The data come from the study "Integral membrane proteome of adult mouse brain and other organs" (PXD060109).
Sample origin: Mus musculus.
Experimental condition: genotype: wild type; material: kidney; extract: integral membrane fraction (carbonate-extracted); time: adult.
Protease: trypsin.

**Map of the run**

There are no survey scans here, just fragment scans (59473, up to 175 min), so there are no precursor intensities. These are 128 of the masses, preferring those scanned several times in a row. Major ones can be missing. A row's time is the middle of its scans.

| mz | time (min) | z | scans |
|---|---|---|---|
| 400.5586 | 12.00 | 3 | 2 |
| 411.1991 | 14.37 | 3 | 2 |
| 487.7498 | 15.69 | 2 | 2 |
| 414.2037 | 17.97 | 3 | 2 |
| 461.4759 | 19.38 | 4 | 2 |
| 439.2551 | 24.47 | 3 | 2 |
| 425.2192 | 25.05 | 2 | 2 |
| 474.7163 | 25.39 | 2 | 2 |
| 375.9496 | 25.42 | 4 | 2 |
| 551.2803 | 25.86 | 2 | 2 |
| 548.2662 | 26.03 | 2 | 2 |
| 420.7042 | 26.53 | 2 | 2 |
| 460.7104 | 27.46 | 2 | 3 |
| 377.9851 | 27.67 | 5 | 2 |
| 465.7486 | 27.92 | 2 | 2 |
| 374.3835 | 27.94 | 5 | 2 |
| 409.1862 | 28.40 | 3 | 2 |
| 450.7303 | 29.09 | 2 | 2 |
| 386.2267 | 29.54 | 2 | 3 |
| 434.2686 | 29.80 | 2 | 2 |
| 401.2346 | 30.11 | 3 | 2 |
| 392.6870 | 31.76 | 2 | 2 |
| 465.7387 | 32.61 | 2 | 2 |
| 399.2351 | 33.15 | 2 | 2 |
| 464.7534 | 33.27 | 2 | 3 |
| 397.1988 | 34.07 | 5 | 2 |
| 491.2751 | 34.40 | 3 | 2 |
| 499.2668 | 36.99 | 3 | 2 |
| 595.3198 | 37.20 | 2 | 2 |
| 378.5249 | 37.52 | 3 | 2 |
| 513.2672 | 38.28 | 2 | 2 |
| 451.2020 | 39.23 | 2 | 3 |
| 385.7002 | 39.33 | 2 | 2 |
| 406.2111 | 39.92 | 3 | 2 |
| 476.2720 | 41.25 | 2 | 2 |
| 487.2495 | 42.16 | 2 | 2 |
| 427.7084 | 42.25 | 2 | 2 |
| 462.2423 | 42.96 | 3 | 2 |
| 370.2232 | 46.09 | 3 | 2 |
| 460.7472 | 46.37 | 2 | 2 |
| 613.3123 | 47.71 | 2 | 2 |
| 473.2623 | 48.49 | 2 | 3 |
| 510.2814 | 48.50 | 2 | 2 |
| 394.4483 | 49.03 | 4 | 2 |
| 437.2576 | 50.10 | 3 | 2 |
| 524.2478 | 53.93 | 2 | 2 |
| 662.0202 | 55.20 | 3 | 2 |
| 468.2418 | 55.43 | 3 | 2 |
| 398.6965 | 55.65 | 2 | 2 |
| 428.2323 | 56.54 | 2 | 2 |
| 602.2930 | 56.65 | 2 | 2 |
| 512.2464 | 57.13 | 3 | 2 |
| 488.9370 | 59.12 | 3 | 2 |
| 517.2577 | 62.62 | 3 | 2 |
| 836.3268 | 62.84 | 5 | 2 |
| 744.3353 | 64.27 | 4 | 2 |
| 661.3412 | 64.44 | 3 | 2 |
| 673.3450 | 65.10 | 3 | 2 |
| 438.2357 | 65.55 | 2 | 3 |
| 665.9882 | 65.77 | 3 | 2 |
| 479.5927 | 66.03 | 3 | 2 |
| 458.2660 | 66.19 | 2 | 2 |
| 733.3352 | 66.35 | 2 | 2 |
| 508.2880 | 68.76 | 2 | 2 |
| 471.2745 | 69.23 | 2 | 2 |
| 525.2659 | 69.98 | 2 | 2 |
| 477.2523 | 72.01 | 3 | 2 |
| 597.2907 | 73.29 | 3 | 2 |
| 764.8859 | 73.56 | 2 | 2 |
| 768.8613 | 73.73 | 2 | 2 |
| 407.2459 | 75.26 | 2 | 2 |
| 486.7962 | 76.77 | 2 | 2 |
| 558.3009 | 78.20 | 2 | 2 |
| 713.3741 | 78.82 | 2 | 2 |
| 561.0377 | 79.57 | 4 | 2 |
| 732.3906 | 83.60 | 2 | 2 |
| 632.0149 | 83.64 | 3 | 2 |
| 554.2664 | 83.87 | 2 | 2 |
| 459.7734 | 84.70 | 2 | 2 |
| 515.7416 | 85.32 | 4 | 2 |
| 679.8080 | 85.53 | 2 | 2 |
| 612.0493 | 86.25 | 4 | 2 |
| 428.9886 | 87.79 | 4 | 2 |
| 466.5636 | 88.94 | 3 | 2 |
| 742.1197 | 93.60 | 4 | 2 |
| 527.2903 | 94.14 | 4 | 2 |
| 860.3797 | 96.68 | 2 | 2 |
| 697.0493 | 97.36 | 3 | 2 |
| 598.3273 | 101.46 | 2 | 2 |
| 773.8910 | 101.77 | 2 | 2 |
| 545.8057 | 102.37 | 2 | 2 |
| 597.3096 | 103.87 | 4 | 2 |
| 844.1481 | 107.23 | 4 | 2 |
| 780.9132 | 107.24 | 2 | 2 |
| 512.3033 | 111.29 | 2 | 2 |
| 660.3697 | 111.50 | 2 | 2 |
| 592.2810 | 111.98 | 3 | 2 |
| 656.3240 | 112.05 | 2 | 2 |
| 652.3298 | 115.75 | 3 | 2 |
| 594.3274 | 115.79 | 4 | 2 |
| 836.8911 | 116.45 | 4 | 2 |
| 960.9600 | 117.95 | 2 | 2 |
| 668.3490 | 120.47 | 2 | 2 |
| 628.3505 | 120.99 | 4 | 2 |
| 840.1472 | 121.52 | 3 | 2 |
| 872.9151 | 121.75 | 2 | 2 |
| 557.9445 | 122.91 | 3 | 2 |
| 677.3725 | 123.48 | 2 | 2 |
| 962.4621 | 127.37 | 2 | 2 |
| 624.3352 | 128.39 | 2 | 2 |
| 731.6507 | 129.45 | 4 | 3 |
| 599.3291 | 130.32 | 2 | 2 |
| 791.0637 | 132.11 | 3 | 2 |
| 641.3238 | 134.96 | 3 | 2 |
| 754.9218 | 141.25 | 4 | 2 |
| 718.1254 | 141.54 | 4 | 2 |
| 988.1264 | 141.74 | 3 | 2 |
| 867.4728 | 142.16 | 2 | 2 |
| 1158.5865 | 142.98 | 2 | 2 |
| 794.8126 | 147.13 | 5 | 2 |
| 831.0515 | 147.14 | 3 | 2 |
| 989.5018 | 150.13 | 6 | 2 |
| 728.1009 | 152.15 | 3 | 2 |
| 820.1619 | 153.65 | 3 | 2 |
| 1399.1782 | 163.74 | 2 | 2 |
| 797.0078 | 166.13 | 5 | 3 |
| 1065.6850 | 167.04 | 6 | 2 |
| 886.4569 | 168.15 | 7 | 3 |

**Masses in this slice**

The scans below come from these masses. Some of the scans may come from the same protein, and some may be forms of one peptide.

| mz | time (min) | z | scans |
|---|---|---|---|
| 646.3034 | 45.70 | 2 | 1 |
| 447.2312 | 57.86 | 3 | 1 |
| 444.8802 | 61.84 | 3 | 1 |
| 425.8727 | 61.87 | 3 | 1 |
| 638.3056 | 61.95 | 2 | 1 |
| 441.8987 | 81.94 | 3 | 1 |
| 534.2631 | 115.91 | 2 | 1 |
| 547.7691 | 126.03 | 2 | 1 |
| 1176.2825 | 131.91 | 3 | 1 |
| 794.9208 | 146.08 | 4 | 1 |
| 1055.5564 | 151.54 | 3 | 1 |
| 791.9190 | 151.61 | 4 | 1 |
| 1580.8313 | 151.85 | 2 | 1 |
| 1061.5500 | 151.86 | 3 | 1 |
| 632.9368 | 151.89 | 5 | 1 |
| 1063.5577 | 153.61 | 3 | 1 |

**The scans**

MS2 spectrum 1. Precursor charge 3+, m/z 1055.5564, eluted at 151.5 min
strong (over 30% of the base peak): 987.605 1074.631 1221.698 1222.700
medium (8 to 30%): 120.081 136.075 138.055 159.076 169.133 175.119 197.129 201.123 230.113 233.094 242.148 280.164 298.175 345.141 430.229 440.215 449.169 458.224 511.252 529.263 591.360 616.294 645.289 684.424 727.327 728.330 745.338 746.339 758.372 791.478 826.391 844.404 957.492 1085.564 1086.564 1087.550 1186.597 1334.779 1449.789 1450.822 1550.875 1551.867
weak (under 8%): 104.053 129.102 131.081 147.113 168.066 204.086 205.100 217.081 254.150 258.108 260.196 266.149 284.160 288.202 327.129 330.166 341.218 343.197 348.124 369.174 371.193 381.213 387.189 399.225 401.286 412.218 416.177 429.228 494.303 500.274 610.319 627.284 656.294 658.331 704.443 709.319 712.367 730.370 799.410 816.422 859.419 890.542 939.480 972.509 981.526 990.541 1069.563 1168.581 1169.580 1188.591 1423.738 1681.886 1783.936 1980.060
Fragment annotation:
175.119,y1
288.202,y2
401.286,y3
591.360,y4
704.443,y5
791.478,y6
890.542,y7
987.605,y8
494.303,y8^2
1074.631,y9
1221.698,y10
1334.779,y11
1449.789,y12
1550.875,y13
1681.886,y14
159.076,b2
230.113,b3
345.141,b4
458.224,b5
529.263,b6
616.294,b7
745.338,b8
844.404,b9
957.492,b10
1186.597,b12
981.526,y17-NH3^2
327.129,b4-H2O
440.215,b5-H2O
511.252,b6-H2O
727.327,b8-H2O
826.391,b9-H2O
939.480,b10-H2O
1168.581,b12-H2O
1169.580,b12-NH3
131.081,a2
430.229,a5
169.133,PV-CO internal
197.129,PV internal
201.123,VT internal
205.100,TM-CO internal
217.081,SE internal
233.094,TM internal
242.148,LQ internal
258.108,AAD internal
266.149,SPV-H2O internal
280.164,TPV-H2O internal
284.160,SPV internal
298.175,TPV internal
330.166,TDL internal
341.218,VLQ internal
343.197,LQT internal
348.124,MTD internal
371.193,AADI internal
387.189,DIAS internal
399.225,TPVT internal
449.169,TMTD internal
645.289,PVTMTD internal
104.053,immonium M
120.081,immonium F
1222.700,y10 iso1
1551.867,y13 iso1
Proposed sequence: SAADIASEVLQTPVTMTDLFSPVSIW[Trp->Kynurenin]LLR
How sure: highly likely
Source protein: UDP-glucuronosyltransferase 1A7 (Ugt1a7, Q6ZQM8)

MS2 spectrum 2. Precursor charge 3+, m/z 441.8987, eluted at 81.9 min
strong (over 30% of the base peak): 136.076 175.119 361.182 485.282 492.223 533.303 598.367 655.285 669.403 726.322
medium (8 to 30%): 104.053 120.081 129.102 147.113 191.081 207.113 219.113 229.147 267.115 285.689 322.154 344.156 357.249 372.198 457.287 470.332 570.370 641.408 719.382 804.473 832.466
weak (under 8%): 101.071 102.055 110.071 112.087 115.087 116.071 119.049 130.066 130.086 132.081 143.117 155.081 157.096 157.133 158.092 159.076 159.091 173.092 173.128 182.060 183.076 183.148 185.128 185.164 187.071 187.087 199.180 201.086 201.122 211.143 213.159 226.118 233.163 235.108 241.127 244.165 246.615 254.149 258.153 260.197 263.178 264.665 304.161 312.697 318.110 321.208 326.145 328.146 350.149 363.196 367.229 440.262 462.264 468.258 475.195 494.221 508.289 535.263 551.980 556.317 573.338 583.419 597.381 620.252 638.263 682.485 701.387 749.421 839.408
Fragment annotation:
175.119,y1
304.161,y2
361.182,y3
492.223,y4
246.615,y4^2
655.285,y5
328.146,y5^2
726.322,y6
839.408,y7
258.153,b2
372.198,b3
485.282,b4
598.367,b5
669.403,b6
832.466,b7
158.092,y1-NH3
344.156,y3-NH3
475.195,y4-NH3
638.263,y5-NH3
241.127,b2-NH3
468.258,b4-NH3
457.287,a4
570.370,a5
641.408,a6
804.473,a7
157.133,LA-CO internal
159.076,GE-CO internal
185.128,LA internal
187.071,GE internal
207.113,AY-CO internal
235.108,AY internal
318.110,MGE internal
102.055,immonium E
104.053,immonium M
112.087,immonium R-NH3
136.076,immonium Y
Proposed sequence: TRNLLAYMGER
How sure: almost certain
Source protein: UDP-glucuronosyltransferase 1A7 (Ugt1a7, Q6ZQM8)

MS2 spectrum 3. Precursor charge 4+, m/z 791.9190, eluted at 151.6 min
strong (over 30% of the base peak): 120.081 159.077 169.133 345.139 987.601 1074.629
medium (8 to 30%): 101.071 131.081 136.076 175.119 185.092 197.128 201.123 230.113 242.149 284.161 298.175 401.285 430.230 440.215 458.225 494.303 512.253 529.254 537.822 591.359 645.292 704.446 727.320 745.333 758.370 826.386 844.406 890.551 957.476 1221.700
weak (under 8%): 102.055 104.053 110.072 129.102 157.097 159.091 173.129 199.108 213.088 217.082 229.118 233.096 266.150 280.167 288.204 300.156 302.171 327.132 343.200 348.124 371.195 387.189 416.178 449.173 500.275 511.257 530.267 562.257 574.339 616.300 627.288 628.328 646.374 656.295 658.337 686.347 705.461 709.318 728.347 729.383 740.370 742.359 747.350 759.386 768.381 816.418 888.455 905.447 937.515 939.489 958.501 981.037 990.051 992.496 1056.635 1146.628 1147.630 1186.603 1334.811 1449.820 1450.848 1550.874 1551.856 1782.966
The same neutral mass as scan 1, at another charge and at about the same time. The peaks in common include scan 1's y5, y7, y8, y8^2, y9, y10, y12 and y13.
Fragment annotation:
175.119,y1
288.204,y2
401.285,y3
591.359,y4
704.446,y5
890.551,y7
987.601,y8
494.303,y8^2
1074.629,y9
537.822,y9^2
1221.700,y10
1449.820,y12
1550.874,y13
1782.966,y15
990.051,y17^2
159.077,b2
230.113,b3
345.139,b4
458.225,b5
529.254,b6
616.300,b7
745.333,b8
844.406,b9
957.476,b10
1186.603,b12
574.339,y4-NH3
1056.635,y9-H2O
981.037,y17-H2O^2
327.132,b4-H2O
440.215,b5-H2O
511.257,b6-H2O
727.320,b8-H2O
826.386,b9-H2O
939.489,b10-H2O
131.081,a2
430.230,a5
157.097,SP-CO internal
169.133,PV-CO internal
173.129,VT-CO internal
185.092,SP internal
197.128,PV internal
199.108,TP internal
201.123,VT internal
217.082,SE internal
229.118,DI internal
233.096,TM internal
242.149,LQ internal
266.150,SPV-H2O internal
280.167,TPV-H2O internal
284.161,SPV internal
298.175,TPV internal
300.156,ADI internal
343.200,LQT internal
348.124,MTD internal
371.195,AADI internal
387.189,DIAS internal
449.173,TMTD internal
530.267,PVTMT internal
645.292,PVTMTD internal
101.071,immonium Q
102.055,immonium E
104.053,immonium M
120.081,immonium F
159.091,immonium W
Proposed sequence: SAADIASEVLQTPVTMTDLFSPVSIW[Trp->Kynurenin]LLR
How sure: highly likely
Source protein: UDP-glucuronosyltransferase 1A7 (Ugt1a7, Q6ZQM8)

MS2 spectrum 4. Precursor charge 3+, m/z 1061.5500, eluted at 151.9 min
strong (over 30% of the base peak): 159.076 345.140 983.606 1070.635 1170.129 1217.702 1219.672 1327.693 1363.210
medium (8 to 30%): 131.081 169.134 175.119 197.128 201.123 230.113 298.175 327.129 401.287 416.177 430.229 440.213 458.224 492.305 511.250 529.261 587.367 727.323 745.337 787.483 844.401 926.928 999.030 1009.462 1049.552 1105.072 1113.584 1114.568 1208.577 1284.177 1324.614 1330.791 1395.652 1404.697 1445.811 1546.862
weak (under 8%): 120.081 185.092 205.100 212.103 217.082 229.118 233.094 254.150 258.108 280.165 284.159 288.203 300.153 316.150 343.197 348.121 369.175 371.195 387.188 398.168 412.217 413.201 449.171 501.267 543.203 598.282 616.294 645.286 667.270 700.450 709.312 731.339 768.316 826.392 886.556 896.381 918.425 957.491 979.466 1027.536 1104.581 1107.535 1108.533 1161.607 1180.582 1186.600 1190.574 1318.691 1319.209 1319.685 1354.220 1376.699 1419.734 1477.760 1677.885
Fragment annotation: no ion series assigned
Proposed sequence: none found

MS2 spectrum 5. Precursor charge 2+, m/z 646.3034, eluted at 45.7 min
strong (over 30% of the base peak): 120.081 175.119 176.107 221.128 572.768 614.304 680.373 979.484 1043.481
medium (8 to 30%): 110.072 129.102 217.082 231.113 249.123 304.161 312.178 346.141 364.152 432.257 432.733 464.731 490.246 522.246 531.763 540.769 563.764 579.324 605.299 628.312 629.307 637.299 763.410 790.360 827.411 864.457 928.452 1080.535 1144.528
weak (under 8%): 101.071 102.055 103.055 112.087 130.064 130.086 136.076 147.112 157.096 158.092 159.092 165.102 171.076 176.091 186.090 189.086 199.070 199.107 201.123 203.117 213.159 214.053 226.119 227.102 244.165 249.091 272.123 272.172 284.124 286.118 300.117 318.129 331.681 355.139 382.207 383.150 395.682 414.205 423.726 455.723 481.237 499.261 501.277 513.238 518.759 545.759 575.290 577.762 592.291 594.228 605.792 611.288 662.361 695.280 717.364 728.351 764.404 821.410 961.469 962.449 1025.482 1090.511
Fragment annotation:
175.119,y1
304.161,y2
432.257,y3
579.324,y4
680.373,y5
827.411,y6
414.205,y6^2
928.452,y7
464.731,y7^2
1043.481,y8
522.246,y8^2
1144.528,y9
572.768,y9^2
249.123,b2
364.152,b3
158.092,y1-NH3
662.361,y5-H2O
331.681,y5-H2O^2
763.410,y6-CH4SO
382.207,y6-CH4SO^2
864.457,y7-CH4SO
432.733,y7-CH4SO^2
455.723,y7-H2O^2
979.484,y8-CH4SO
1025.482,y8-H2O
490.246,y8-CH4SO^2
513.238,y8-H2O^2
1080.535,y9-CH4SO
540.769,y9-CH4SO^2
563.764,y9-H2O^2
231.113,b2-H2O
346.141,b3-H2O
594.228,b5-H2O
221.128,a2
614.304,prec-CH4SO^2
637.299,prec-H2O^2
189.086,TD-CO internal
199.070,TD-H2O internal
217.082,TD internal
249.091,TM[Oxidation] internal
300.117,TDT-H2O internal
318.129,TDT internal
102.055,immonium E
112.087,immonium R-NH3
120.081,immonium F
Proposed sequence: FTDTM[Oxidation]TFKER
How sure: almost certain
Source protein: UDP-glucuronosyltransferase 1A7 (Ugt1a7, Q6ZQM8)

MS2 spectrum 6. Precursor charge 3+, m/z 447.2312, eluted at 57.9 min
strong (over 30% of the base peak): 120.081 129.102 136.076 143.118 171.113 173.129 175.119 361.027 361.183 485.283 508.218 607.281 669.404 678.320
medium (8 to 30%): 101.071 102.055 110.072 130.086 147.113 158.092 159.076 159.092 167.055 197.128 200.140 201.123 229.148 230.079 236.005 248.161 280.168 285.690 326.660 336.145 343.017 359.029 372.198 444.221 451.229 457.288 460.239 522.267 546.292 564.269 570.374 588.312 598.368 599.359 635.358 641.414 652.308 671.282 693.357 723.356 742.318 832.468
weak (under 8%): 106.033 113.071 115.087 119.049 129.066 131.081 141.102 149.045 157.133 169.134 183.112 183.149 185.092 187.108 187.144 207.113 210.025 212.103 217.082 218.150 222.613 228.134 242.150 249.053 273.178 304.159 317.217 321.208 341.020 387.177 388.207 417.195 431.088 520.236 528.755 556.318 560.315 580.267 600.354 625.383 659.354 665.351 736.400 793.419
Against scan 2, this peptide measures about 16.00 Da heavier. The peaks in common include that scan's b3, b4, b5, b6, b7, y1, y2 and y3. Shifted by that mass, divided by the ion's charge: that scan's y4 to 508.218, y5 to 671.282, y5^2 to 336.145, y6 to 742.318.
Fragment annotation:
175.119,y1
304.159,y2
361.183,y3
508.218,y4
671.282,y5
336.145,y5^2
742.318,y6
372.198,b3
485.283,b4
598.368,b5
669.404,b6
832.468,b7
158.092,y1-NH3
444.221,y4-CH4SO
607.281,y5-CH4SO
678.320,y6-CH4SO
457.288,a4
570.374,a5
641.414,a6
102.055,immonium E
136.076,immonium Y
Proposed sequence: TRNLLAYM[Oxidation]GER
How sure: almost certain
Source protein: UDP-glucuronosyltransferase 1A7 (Ugt1a7, Q6ZQM8)
Probably mixed in: TGTLAFER [z=2] - b2 159.076, y3 451.229, y4 522.267, y6 736.400, y7 793.419

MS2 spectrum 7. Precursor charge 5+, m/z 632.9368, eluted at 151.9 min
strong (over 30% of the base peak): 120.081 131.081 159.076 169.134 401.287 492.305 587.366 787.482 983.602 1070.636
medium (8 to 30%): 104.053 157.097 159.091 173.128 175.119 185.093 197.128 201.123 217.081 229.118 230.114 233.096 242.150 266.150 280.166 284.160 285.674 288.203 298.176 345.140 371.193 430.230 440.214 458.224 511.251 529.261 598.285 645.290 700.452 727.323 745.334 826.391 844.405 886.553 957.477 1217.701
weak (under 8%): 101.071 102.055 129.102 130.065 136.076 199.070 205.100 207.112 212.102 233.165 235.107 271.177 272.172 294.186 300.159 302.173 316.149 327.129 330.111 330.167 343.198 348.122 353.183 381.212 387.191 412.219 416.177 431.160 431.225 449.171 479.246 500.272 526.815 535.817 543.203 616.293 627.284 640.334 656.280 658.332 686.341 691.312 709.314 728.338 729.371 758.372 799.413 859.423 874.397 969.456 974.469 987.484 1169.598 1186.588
Relative to scan 3, this peptide measures about 4.00 Da lighter. Recurring here: that scan's b6, b7, b8, b9, b12, y1, y2 and y3. Shifted by that mass, divided by the ion's charge: that scan's y4 to 587.366, y5 to 700.452, y7 to 886.553, y8 to 983.602, y8^2 to 492.305.
Fragment annotation:
175.119,y1
288.203,y2
401.287,y3
587.366,y4
294.186,y4^2
700.452,y5
787.482,y6
886.553,y7
983.602,y8
492.305,y8^2
1070.636,y9
535.817,y9^2
1217.701,y10
159.076,b2
230.114,b3
345.140,b4
458.224,b5
529.261,b6
616.293,b7
745.334,b8
844.405,b9
1186.588,b12
271.177,y2-NH3
285.674,y4-NH3^2
526.815,y9-H2O^2
212.102,b3-H2O
327.129,b4-H2O
440.214,b5-H2O
511.251,b6-H2O
598.285,b7-H2O
727.323,b8-H2O
826.391,b9-H2O
131.081,a2
430.230,a5
157.097,SP-CO internal
169.134,PV-CO internal
173.128,VT-CO internal
185.093,SP internal
197.128,PV internal
199.070,SE-H2O internal
201.123,VT internal
205.100,TM-CO internal
207.112,FS-CO internal
217.081,SE internal
229.118,DI internal
233.096,TM internal
235.107,FS internal
242.150,LQ internal
266.150,SPV-H2O internal
280.166,TPV-H2O internal
284.160,SPV internal
298.176,TPV internal
316.149,SEV internal
330.111,MTD-H2O internal
330.167,TDL internal
343.198,LQT internal
348.122,MTD internal
371.193,AADI internal
431.225,FSPV internal
449.171,TMTD internal
645.290,PVTMTD internal
101.071,immonium Q
102.055,immonium E
104.053,immonium M
120.081,immonium F
159.091,immonium W
Proposed sequence: SAADIASEVLQTPVTMTDLFSPVSIWLLR
How sure: almost certain
Source protein: UDP-glucuronosyltransferase 1A7 (Ugt1a7, Q6ZQM8)

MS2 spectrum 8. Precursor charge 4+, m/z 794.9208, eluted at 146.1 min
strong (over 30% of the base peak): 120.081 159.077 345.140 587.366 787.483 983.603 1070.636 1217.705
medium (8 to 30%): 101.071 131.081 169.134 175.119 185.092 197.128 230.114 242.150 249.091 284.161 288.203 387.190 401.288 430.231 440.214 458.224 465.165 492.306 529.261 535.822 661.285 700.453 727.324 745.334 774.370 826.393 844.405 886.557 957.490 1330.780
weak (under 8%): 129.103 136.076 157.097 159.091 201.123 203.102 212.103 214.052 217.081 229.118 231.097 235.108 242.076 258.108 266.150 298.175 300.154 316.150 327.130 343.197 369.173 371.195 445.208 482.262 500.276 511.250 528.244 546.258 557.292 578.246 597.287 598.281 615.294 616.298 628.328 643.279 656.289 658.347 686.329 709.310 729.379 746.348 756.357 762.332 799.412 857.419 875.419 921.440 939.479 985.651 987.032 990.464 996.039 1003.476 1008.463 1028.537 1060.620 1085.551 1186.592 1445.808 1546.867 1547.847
Against scan 7, this peptide measures about 16.01 Da heavier. The peaks in common include scan 7's y5, y6, y7, y8, y8^2, y9, y9^2 and y10.
Fragment annotation:
175.119,y1
288.203,y2
401.288,y3
587.366,y4
700.453,y5
787.483,y6
886.557,y7
983.603,y8
492.306,y8^2
1070.636,y9
535.822,y9^2
1217.705,y10
1330.780,y11
1445.808,y12
1546.867,y13
996.039,y17^2
159.077,b2
230.114,b3
345.140,b4
458.224,b5
529.261,b6
616.298,b7
745.334,b8
844.405,b9
957.490,b10
1085.551,b11
1186.592,b12
987.032,y17-H2O^2
212.103,b3-H2O
327.130,b4-H2O
440.214,b5-H2O
511.250,b6-H2O
598.281,b7-H2O
727.324,b8-H2O
826.393,b9-H2O
939.479,b10-H2O
131.081,a2
430.231,a5
157.097,SP-CO internal
169.134,PV-CO internal
185.092,SP internal
197.128,PV internal
201.123,VT internal
217.081,SE internal
229.118,DI internal
235.108,FS internal
242.150,LQ internal
249.091,TM[Oxidation] internal
258.108,AAD internal
266.150,SPV-H2O internal
284.161,SPV internal
298.175,TPV internal
300.154,ADI internal
316.150,SEV internal
343.197,LQT internal
371.195,AADI internal
387.190,DIAS internal
465.165,TM[Oxidation]TD internal
546.258,PVTM[Oxidation]T internal
661.285,PVTM[Oxidation]TD internal
101.071,immonium Q
120.081,immonium F
159.091,immonium W
Proposed sequence: SAADIASEVLQTPVTM[Oxidation]TDLFSPVSIWLLR
How sure: almost certain
Source protein: UDP-glucuronosyltransferase 1A7 (Ugt1a7, Q6ZQM8)

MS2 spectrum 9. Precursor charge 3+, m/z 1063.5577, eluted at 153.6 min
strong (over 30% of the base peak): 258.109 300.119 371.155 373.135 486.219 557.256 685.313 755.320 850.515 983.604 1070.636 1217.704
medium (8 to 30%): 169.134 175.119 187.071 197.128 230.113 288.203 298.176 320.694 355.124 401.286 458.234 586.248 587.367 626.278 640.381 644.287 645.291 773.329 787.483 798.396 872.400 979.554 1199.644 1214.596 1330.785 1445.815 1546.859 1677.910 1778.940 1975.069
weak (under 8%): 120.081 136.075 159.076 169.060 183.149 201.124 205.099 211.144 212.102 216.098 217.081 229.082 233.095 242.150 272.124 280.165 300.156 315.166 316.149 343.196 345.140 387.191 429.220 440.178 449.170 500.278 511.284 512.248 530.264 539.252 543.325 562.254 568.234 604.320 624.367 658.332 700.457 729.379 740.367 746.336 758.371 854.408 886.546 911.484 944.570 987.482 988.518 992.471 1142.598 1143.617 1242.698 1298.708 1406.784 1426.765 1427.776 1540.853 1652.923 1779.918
Compared with scan 7, the neutral mass is about 28.00 Da heavier. Shared peaks include scan 7's y3, y4, y5, y6, y7, y8, y9 and y10. Shifted by that mass: scan 7's b4 to 373.135, b5 to 486.219, b6 to 557.256, b7 to 644.287, b8 to 773.329.
Fragment annotation:
175.119,y1
288.203,y2
401.286,y3
587.367,y4
700.457,y5
787.483,y6
886.546,y7
983.604,y8
1070.636,y9
1217.704,y10
1330.785,y11
1445.815,y12
1546.859,y13
1677.910,y14
1778.940,y15
1975.069,y17
187.071,b2
258.109,b3
373.135,b4
486.219,b5
557.256,b6
644.287,b7
773.329,b8
872.400,b9
1214.596,b12
169.060,b2-H2O
355.124,b4-H2O
626.278,b7-H2O
755.320,b8-H2O
159.076,a2
230.113,a3
345.140,a4
169.134,PV-CO internal
197.128,PV internal
201.124,VT internal
205.099,TM-CO internal
217.081,SE internal
233.095,TM internal
242.150,LQ internal
280.165,TPV-H2O internal
298.176,TPV internal
300.156,ADI internal
316.149,SEV internal
343.196,LQT internal
429.220,PVTM internal
449.170,TMTD internal
530.264,PVTMT internal
645.291,PVTMTD internal
120.081,immonium F
Proposed sequence: [Formyl]-SAADIASEVLQTPVTMTDLFSPVSIWLLR
How sure: highly likely
Source protein: UDP-glucuronosyltransferase 1A7 (Ugt1a7, Q6ZQM8)

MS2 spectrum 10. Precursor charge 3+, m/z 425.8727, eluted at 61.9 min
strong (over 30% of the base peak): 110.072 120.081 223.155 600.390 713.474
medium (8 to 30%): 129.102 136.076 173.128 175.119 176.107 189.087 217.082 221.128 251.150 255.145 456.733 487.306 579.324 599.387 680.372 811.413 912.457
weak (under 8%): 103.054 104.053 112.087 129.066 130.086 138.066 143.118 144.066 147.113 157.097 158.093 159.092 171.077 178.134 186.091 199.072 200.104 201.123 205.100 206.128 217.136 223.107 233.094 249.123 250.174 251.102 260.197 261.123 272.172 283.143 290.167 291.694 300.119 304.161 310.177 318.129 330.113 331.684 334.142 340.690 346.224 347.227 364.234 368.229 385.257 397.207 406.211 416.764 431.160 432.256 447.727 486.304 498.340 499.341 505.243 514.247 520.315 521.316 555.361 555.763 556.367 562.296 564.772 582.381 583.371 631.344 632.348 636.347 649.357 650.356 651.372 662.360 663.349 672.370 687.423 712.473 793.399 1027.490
Relative to scan 5, this peptide measures about 16.00 Da lighter. The peaks in common include that scan's b2, y1, y2, y3, y4 and y5. Moved by the same mass, divided by the ion's charge: scan 5's y6 to 811.413, y6^2 to 406.211, y7 to 912.457, y7^2 to 456.733, y8 to 1027.490.
Fragment annotation:
175.119,y1
304.161,y2
432.256,y3
579.324,y4
290.167,y4^2
680.372,y5
340.690,y5^2
811.413,y6
406.211,y6^2
912.457,y7
456.733,y7^2
1027.490,y8
514.247,y8^2
564.772,y9^2
249.123,b2
158.093,y1-NH3
562.296,y4-NH3
662.360,y5-H2O
663.349,y5-NH3
331.684,y5-H2O^2
793.399,y6-H2O
397.207,y6-H2O^2
447.727,y7-H2O^2
505.243,y8-H2O^2
555.763,y9-H2O^2
221.128,a2
300.119,TDT-H2O internal
318.129,TDT internal
334.142,TMT internal
104.053,immonium M
112.087,immonium R-NH3
120.081,immonium F
Proposed sequence: FTDTMTFKER
How sure: almost certain
Source protein: UDP-glucuronosyltransferase 1A7 (Ugt1a7, Q6ZQM8)
Probably mixed in: HLLTLPR [z=2] - b2 251.150, y2 272.172, b3 364.234, y3 385.257, y4 486.304, y5 599.387, y6 712.473

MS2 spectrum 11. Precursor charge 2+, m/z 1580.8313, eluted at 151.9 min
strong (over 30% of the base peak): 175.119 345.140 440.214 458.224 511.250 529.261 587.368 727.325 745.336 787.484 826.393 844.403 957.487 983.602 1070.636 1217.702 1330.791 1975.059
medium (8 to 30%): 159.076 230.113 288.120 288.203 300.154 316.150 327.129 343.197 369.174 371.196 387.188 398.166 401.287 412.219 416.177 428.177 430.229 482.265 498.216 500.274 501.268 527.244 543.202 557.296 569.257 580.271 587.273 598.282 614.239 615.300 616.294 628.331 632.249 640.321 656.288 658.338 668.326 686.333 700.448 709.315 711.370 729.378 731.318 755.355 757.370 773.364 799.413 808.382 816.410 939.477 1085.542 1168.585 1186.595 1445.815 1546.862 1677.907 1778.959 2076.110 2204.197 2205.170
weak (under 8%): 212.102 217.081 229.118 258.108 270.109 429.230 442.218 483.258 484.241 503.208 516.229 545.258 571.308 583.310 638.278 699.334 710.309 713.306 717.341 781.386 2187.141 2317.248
Same neutral mass as scan 7, in a different charge state and at about the same time. The peaks in common include scan 7's y2, y3, y4, y5, y6, y8, y9 and y10.
Fragment annotation:
175.119,y1
288.203,y2
401.287,y3
587.368,y4
700.448,y5
787.484,y6
983.602,y8
1070.636,y9
1217.702,y10
1330.791,y11
1445.815,y12
1546.862,y13
1677.907,y14
1778.959,y15
1975.059,y17
2076.110,y18
2317.248,y20
159.076,b2
230.113,b3
345.140,b4
458.224,b5
529.261,b6
616.294,b7
745.336,b8
844.403,b9
957.487,b10
1085.542,b11
1186.595,b12
2187.141,y19-NH3
212.102,b3-H2O
327.129,b4-H2O
440.214,b5-H2O
511.250,b6-H2O
598.282,b7-H2O
727.325,b8-H2O
826.393,b9-H2O
939.477,b10-H2O
1168.585,b12-H2O
430.229,a5
501.268,a6
717.341,a8
816.410,a9
217.081,SE internal
229.118,DI internal
258.108,AAD internal
270.109,ASE-H2O internal
288.120,ASE internal
300.154,ADI internal
316.150,SEV internal
343.197,LQT internal
387.188,DIAS internal
429.230,SEVL internal
Proposed sequence: SAADIASEVLQTPVTMTDLFSPVSIWLLR
How sure: almost certain
Source protein: UDP-glucuronosyltransferase 1A7 (Ugt1a7, Q6ZQM8)

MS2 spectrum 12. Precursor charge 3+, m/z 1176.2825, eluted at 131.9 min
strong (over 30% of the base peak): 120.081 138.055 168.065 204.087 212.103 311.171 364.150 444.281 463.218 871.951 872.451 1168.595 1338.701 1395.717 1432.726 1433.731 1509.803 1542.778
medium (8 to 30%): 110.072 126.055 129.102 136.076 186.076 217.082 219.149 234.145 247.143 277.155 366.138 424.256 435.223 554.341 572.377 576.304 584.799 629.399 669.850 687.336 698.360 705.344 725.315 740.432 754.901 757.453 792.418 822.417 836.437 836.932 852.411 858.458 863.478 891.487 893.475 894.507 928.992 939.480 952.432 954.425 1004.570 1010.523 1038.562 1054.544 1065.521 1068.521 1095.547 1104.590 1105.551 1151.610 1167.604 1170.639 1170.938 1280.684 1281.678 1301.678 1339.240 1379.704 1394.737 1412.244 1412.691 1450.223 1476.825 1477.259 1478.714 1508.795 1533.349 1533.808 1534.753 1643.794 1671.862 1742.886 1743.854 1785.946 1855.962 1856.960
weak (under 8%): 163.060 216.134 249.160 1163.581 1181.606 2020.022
Fragment annotation:
234.145,y2
444.281,y4
572.377,y5
629.399,y6
757.453,y7
894.507,y8
1054.544,y9
1168.595,y10
584.799,y10^2
1281.678,y11
1338.701,y12
669.850,y12^2
1395.717,y13
698.360,y13^2
1508.795,y14
754.901,y14^2
1671.862,y15
836.437,y15^2
217.082,b2
364.150,b3
463.218,b4
576.304,b5
705.344,b6
852.411,b7
1105.551,b9
1301.678,b11
1432.726,b12
822.417,b14^2
1742.886,b15
871.951,b15^2
1855.962,b16
129.102,y1-H2O
216.134,y2-H2O
740.432,y7-NH3
1280.684,y23-H2O^2
687.336,b6-H2O
435.223,a4
212.103,PN internal
219.149,FV-CO internal
247.143,FV internal
249.160,IY-CO internal
277.155,IY internal
311.171,PNV internal
424.256,PNVI internal
110.072,immonium H
120.081,immonium F
136.076,immonium Y
836.932,y15^2 iso1
872.451,b15^2 iso1
1433.731,b12 iso1
1509.803,y14 iso1
1856.960,b16 iso1
Proposed sequence: TDFVLEFPRPVMPNVIYIGGINC[Carbamidomethyl]HQGKPLSK
How sure: almost certain
Source protein: UDP-glucuronosyltransferase 1A7 (Ugt1a7, Q6ZQM8)

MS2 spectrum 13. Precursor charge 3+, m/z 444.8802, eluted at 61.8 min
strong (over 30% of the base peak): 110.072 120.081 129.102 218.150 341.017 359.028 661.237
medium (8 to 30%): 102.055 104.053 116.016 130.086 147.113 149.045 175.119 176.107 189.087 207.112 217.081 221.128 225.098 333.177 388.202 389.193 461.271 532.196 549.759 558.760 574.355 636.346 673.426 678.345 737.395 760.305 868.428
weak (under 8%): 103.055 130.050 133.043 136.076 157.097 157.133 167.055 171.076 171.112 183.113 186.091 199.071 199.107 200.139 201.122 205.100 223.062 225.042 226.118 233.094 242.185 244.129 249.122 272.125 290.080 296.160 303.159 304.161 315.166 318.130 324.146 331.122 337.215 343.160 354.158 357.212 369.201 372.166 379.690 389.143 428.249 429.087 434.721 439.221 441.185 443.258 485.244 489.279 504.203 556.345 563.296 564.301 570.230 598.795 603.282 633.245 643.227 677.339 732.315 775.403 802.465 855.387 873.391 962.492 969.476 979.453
Compared with scan 10, the neutral mass is about 57.02 Da heavier. Recurring here: scan 10's b2, y1 and y2. Moved by the same mass, divided by the ion's charge: scan 10's y3 to 489.279, y4 to 636.346, y5 to 737.395, y5^2 to 369.201, y6 to 868.428.
Fragment annotation:
175.119,y1
304.161,y2
489.279,y3
636.346,y4
737.395,y5
369.201,y5^2
868.428,y6
434.721,y6^2
969.476,y7
485.244,y7^2
249.122,b2
221.128,a2
102.055,immonium E
104.053,immonium M
120.081,immonium F
Proposed sequence: FTDTMTFK[Carbamidomethyl]ER
How sure: more likely than not
Source protein: UDP-glucuronosyltransferase 1A7 (Ugt1a7, Q6ZQM8), if the peptide is right

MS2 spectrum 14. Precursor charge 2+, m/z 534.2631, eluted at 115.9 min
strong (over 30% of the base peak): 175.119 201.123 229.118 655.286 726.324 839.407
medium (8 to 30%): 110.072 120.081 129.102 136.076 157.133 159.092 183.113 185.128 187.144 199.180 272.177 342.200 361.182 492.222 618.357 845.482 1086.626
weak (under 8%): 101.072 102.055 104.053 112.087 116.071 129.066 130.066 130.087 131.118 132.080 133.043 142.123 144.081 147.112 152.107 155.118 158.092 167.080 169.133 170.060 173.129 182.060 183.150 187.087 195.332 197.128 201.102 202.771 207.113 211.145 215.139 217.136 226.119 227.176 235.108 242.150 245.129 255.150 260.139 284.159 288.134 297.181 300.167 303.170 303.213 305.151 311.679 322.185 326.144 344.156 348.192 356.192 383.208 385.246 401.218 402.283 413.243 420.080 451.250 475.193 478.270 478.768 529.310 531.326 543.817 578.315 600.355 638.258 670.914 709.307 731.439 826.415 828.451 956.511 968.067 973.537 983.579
Compared with scan 2, the neutral mass is about 256.16 Da lighter. Recurring here: that scan's y1, y3, y4, y5, y6 and y7. Shifted by that mass: scan 2's b4 to 229.118 (b2 here), b5 to 342.200 (b3 here), b6 to 413.243 (b4 here).
Fragment annotation:
175.119,y1
361.182,y3
492.222,y4
655.286,y5
726.324,y6
839.407,y7
229.118,b2
342.200,b3
413.243,b4
158.092,y1-NH3
344.156,y3-NH3
475.193,y4-NH3
638.258,y5-NH3
201.123,a2
385.246,a4
157.133,LA-CO internal
185.128,LA internal
199.180,LL-CO internal
207.113,AY-CO internal
227.176,LL internal
235.108,AY internal
348.192,LAY internal
102.055,immonium E
104.053,immonium M
112.087,immonium R-NH3
136.076,immonium Y
Proposed sequence: N[Deamidated]LLAYMGER
How sure: almost certain
Source protein: UDP-glucuronosyltransferase 1A7 (Ugt1a7, Q6ZQM8)

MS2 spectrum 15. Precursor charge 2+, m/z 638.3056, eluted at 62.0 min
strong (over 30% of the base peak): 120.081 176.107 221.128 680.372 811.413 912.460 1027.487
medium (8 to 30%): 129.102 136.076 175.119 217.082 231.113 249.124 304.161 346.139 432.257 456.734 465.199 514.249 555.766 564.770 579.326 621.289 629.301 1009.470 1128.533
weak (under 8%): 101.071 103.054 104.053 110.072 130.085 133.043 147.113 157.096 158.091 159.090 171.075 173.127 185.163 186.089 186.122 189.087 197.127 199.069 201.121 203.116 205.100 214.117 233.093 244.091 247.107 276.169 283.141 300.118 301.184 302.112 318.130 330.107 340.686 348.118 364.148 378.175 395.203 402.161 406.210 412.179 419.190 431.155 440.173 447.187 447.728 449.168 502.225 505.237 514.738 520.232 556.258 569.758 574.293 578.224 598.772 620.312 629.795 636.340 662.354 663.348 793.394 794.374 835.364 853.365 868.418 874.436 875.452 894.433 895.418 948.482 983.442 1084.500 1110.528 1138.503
The same neutral mass as scan 10, at another charge and at about the same time. Recurring here: that scan's y5^2, y6, y6^2, y7, y7^2, y8, y8^2 and y9^2.
Fragment annotation:
175.119,y1
304.161,y2
432.257,y3
579.326,y4
680.372,y5
340.686,y5^2
811.413,y6
406.210,y6^2
912.460,y7
456.734,y7^2
1027.487,y8
514.249,y8^2
1128.533,y9
564.770,y9^2
249.124,b2
364.148,b3
465.199,b4
158.091,y1-NH3
663.348,y5-NH3
447.728,y7-H2O^2
1009.470,y8-H2O
505.237,y8-H2O^2
1110.528,y9-H2O
555.766,y9-H2O^2
556.258,y9-NH3^2
231.113,b2-H2O
346.139,b3-H2O
447.187,b4-H2O
578.224,b5-H2O
221.128,a2
629.301,prec-H2O^2
629.795,prec-NH3^2
189.087,TD-CO internal
199.069,TD-H2O internal
205.100,TM-CO internal
217.082,TD internal
233.093,TM internal
276.169,FK internal
300.118,TDT-H2O internal
318.130,TDT internal
449.168,TDTM internal
104.053,immonium M
120.081,immonium F
Proposed sequence: FTDTMTFKER
How sure: almost certain
Source protein: UDP-glucuronosyltransferase 1A7 (Ugt1a7, Q6ZQM8)

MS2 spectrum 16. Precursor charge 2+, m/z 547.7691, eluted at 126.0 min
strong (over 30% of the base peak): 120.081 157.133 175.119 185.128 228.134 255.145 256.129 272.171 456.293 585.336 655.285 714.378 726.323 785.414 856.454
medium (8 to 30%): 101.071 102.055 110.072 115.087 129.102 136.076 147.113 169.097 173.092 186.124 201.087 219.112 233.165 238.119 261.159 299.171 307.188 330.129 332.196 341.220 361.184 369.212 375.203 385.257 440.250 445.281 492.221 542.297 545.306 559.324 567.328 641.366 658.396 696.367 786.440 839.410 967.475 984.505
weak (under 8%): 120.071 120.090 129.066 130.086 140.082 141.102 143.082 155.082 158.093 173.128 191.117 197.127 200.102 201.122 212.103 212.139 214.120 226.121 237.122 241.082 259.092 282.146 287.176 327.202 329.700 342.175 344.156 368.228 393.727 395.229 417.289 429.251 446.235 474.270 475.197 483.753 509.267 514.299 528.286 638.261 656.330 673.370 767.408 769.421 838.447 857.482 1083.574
Relative to scan 14, this peptide measures about 27.01 Da heavier. Shared peaks include that scan's y1, y3, y4, y5, y6 and y7. Moved by the same mass: that scan's b2 to 256.129, b3 to 369.212, b4 to 440.250.
Fragment annotation:
175.119,y1
361.184,y3
492.221,y4
655.285,y5
726.323,y6
839.410,y7
256.129,b2
369.212,b3
440.250,b4
158.093,y1-NH3
344.156,y3-NH3
475.197,y4-NH3
638.261,y5-NH3
238.119,b2-H2O
228.134,a2
341.220,a3
102.055,immonium E
136.076,immonium Y
Proposed sequence: [Formyl]-NLLAYMGER
How sure: highly likely
Source protein: UDP-glucuronosyltransferase 1A7 (Ugt1a7, Q6ZQM8)

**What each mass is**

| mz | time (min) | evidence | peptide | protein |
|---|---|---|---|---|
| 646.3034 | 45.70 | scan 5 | FTDTM[Oxidation]TFKER | Ugt1a7 |
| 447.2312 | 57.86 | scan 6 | TRNLLAYM[Oxidation]GER | Ugt1a7 |
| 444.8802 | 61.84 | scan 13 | FTDTMTFK[Carbamidomethyl]ER (uncertain) | Ugt1a7, if the peptide is right |
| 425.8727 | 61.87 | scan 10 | FTDTMTFKER | Ugt1a7 |
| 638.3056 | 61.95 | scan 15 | FTDTMTFKER | Ugt1a7 |
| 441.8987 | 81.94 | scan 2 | TRNLLAYMGER | Ugt1a7 |
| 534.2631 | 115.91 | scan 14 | N[Deamidated]LLAYMGER | Ugt1a7 |
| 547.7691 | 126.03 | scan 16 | [Formyl]-NLLAYMGER | Ugt1a7 |
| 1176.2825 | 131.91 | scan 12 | TDFVLEFPRPVMPNVIYIGGINC[Carbamidomethyl]HQGKPLSK | Ugt1a7 |
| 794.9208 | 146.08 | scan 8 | SAADIASEVLQTPVTM[Oxidation]TDLFSPVSIWLLR | Ugt1a7 |
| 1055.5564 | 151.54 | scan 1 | SAADIASEVLQTPVTMTDLFSPVSIW[Trp->Kynurenin]LLR | Ugt1a7 |
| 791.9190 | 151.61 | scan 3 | SAADIASEVLQTPVTMTDLFSPVSIW[Trp->Kynurenin]LLR | Ugt1a7 |
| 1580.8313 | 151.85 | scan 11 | SAADIASEVLQTPVTMTDLFSPVSIWLLR | Ugt1a7 |
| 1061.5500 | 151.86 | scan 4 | unlabelled | - |
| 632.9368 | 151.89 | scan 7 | SAADIASEVLQTPVTMTDLFSPVSIWLLR | Ugt1a7 |
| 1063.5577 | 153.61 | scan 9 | [Formyl]-SAADIASEVLQTPVTMTDLFSPVSIWLLR | Ugt1a7 |

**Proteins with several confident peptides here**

- Scans 1, 2, 3, 5, 6, 7, 8, 9, 10, 11, 12, 14, 15 and 16: 5 peptides of UDP-glucuronosyltransferase 1A7 (Ugt1a7, Q6ZQM8). These scans cover residues 198-218 and 227-286 of its 531 residues. Scan 13 may belong here too.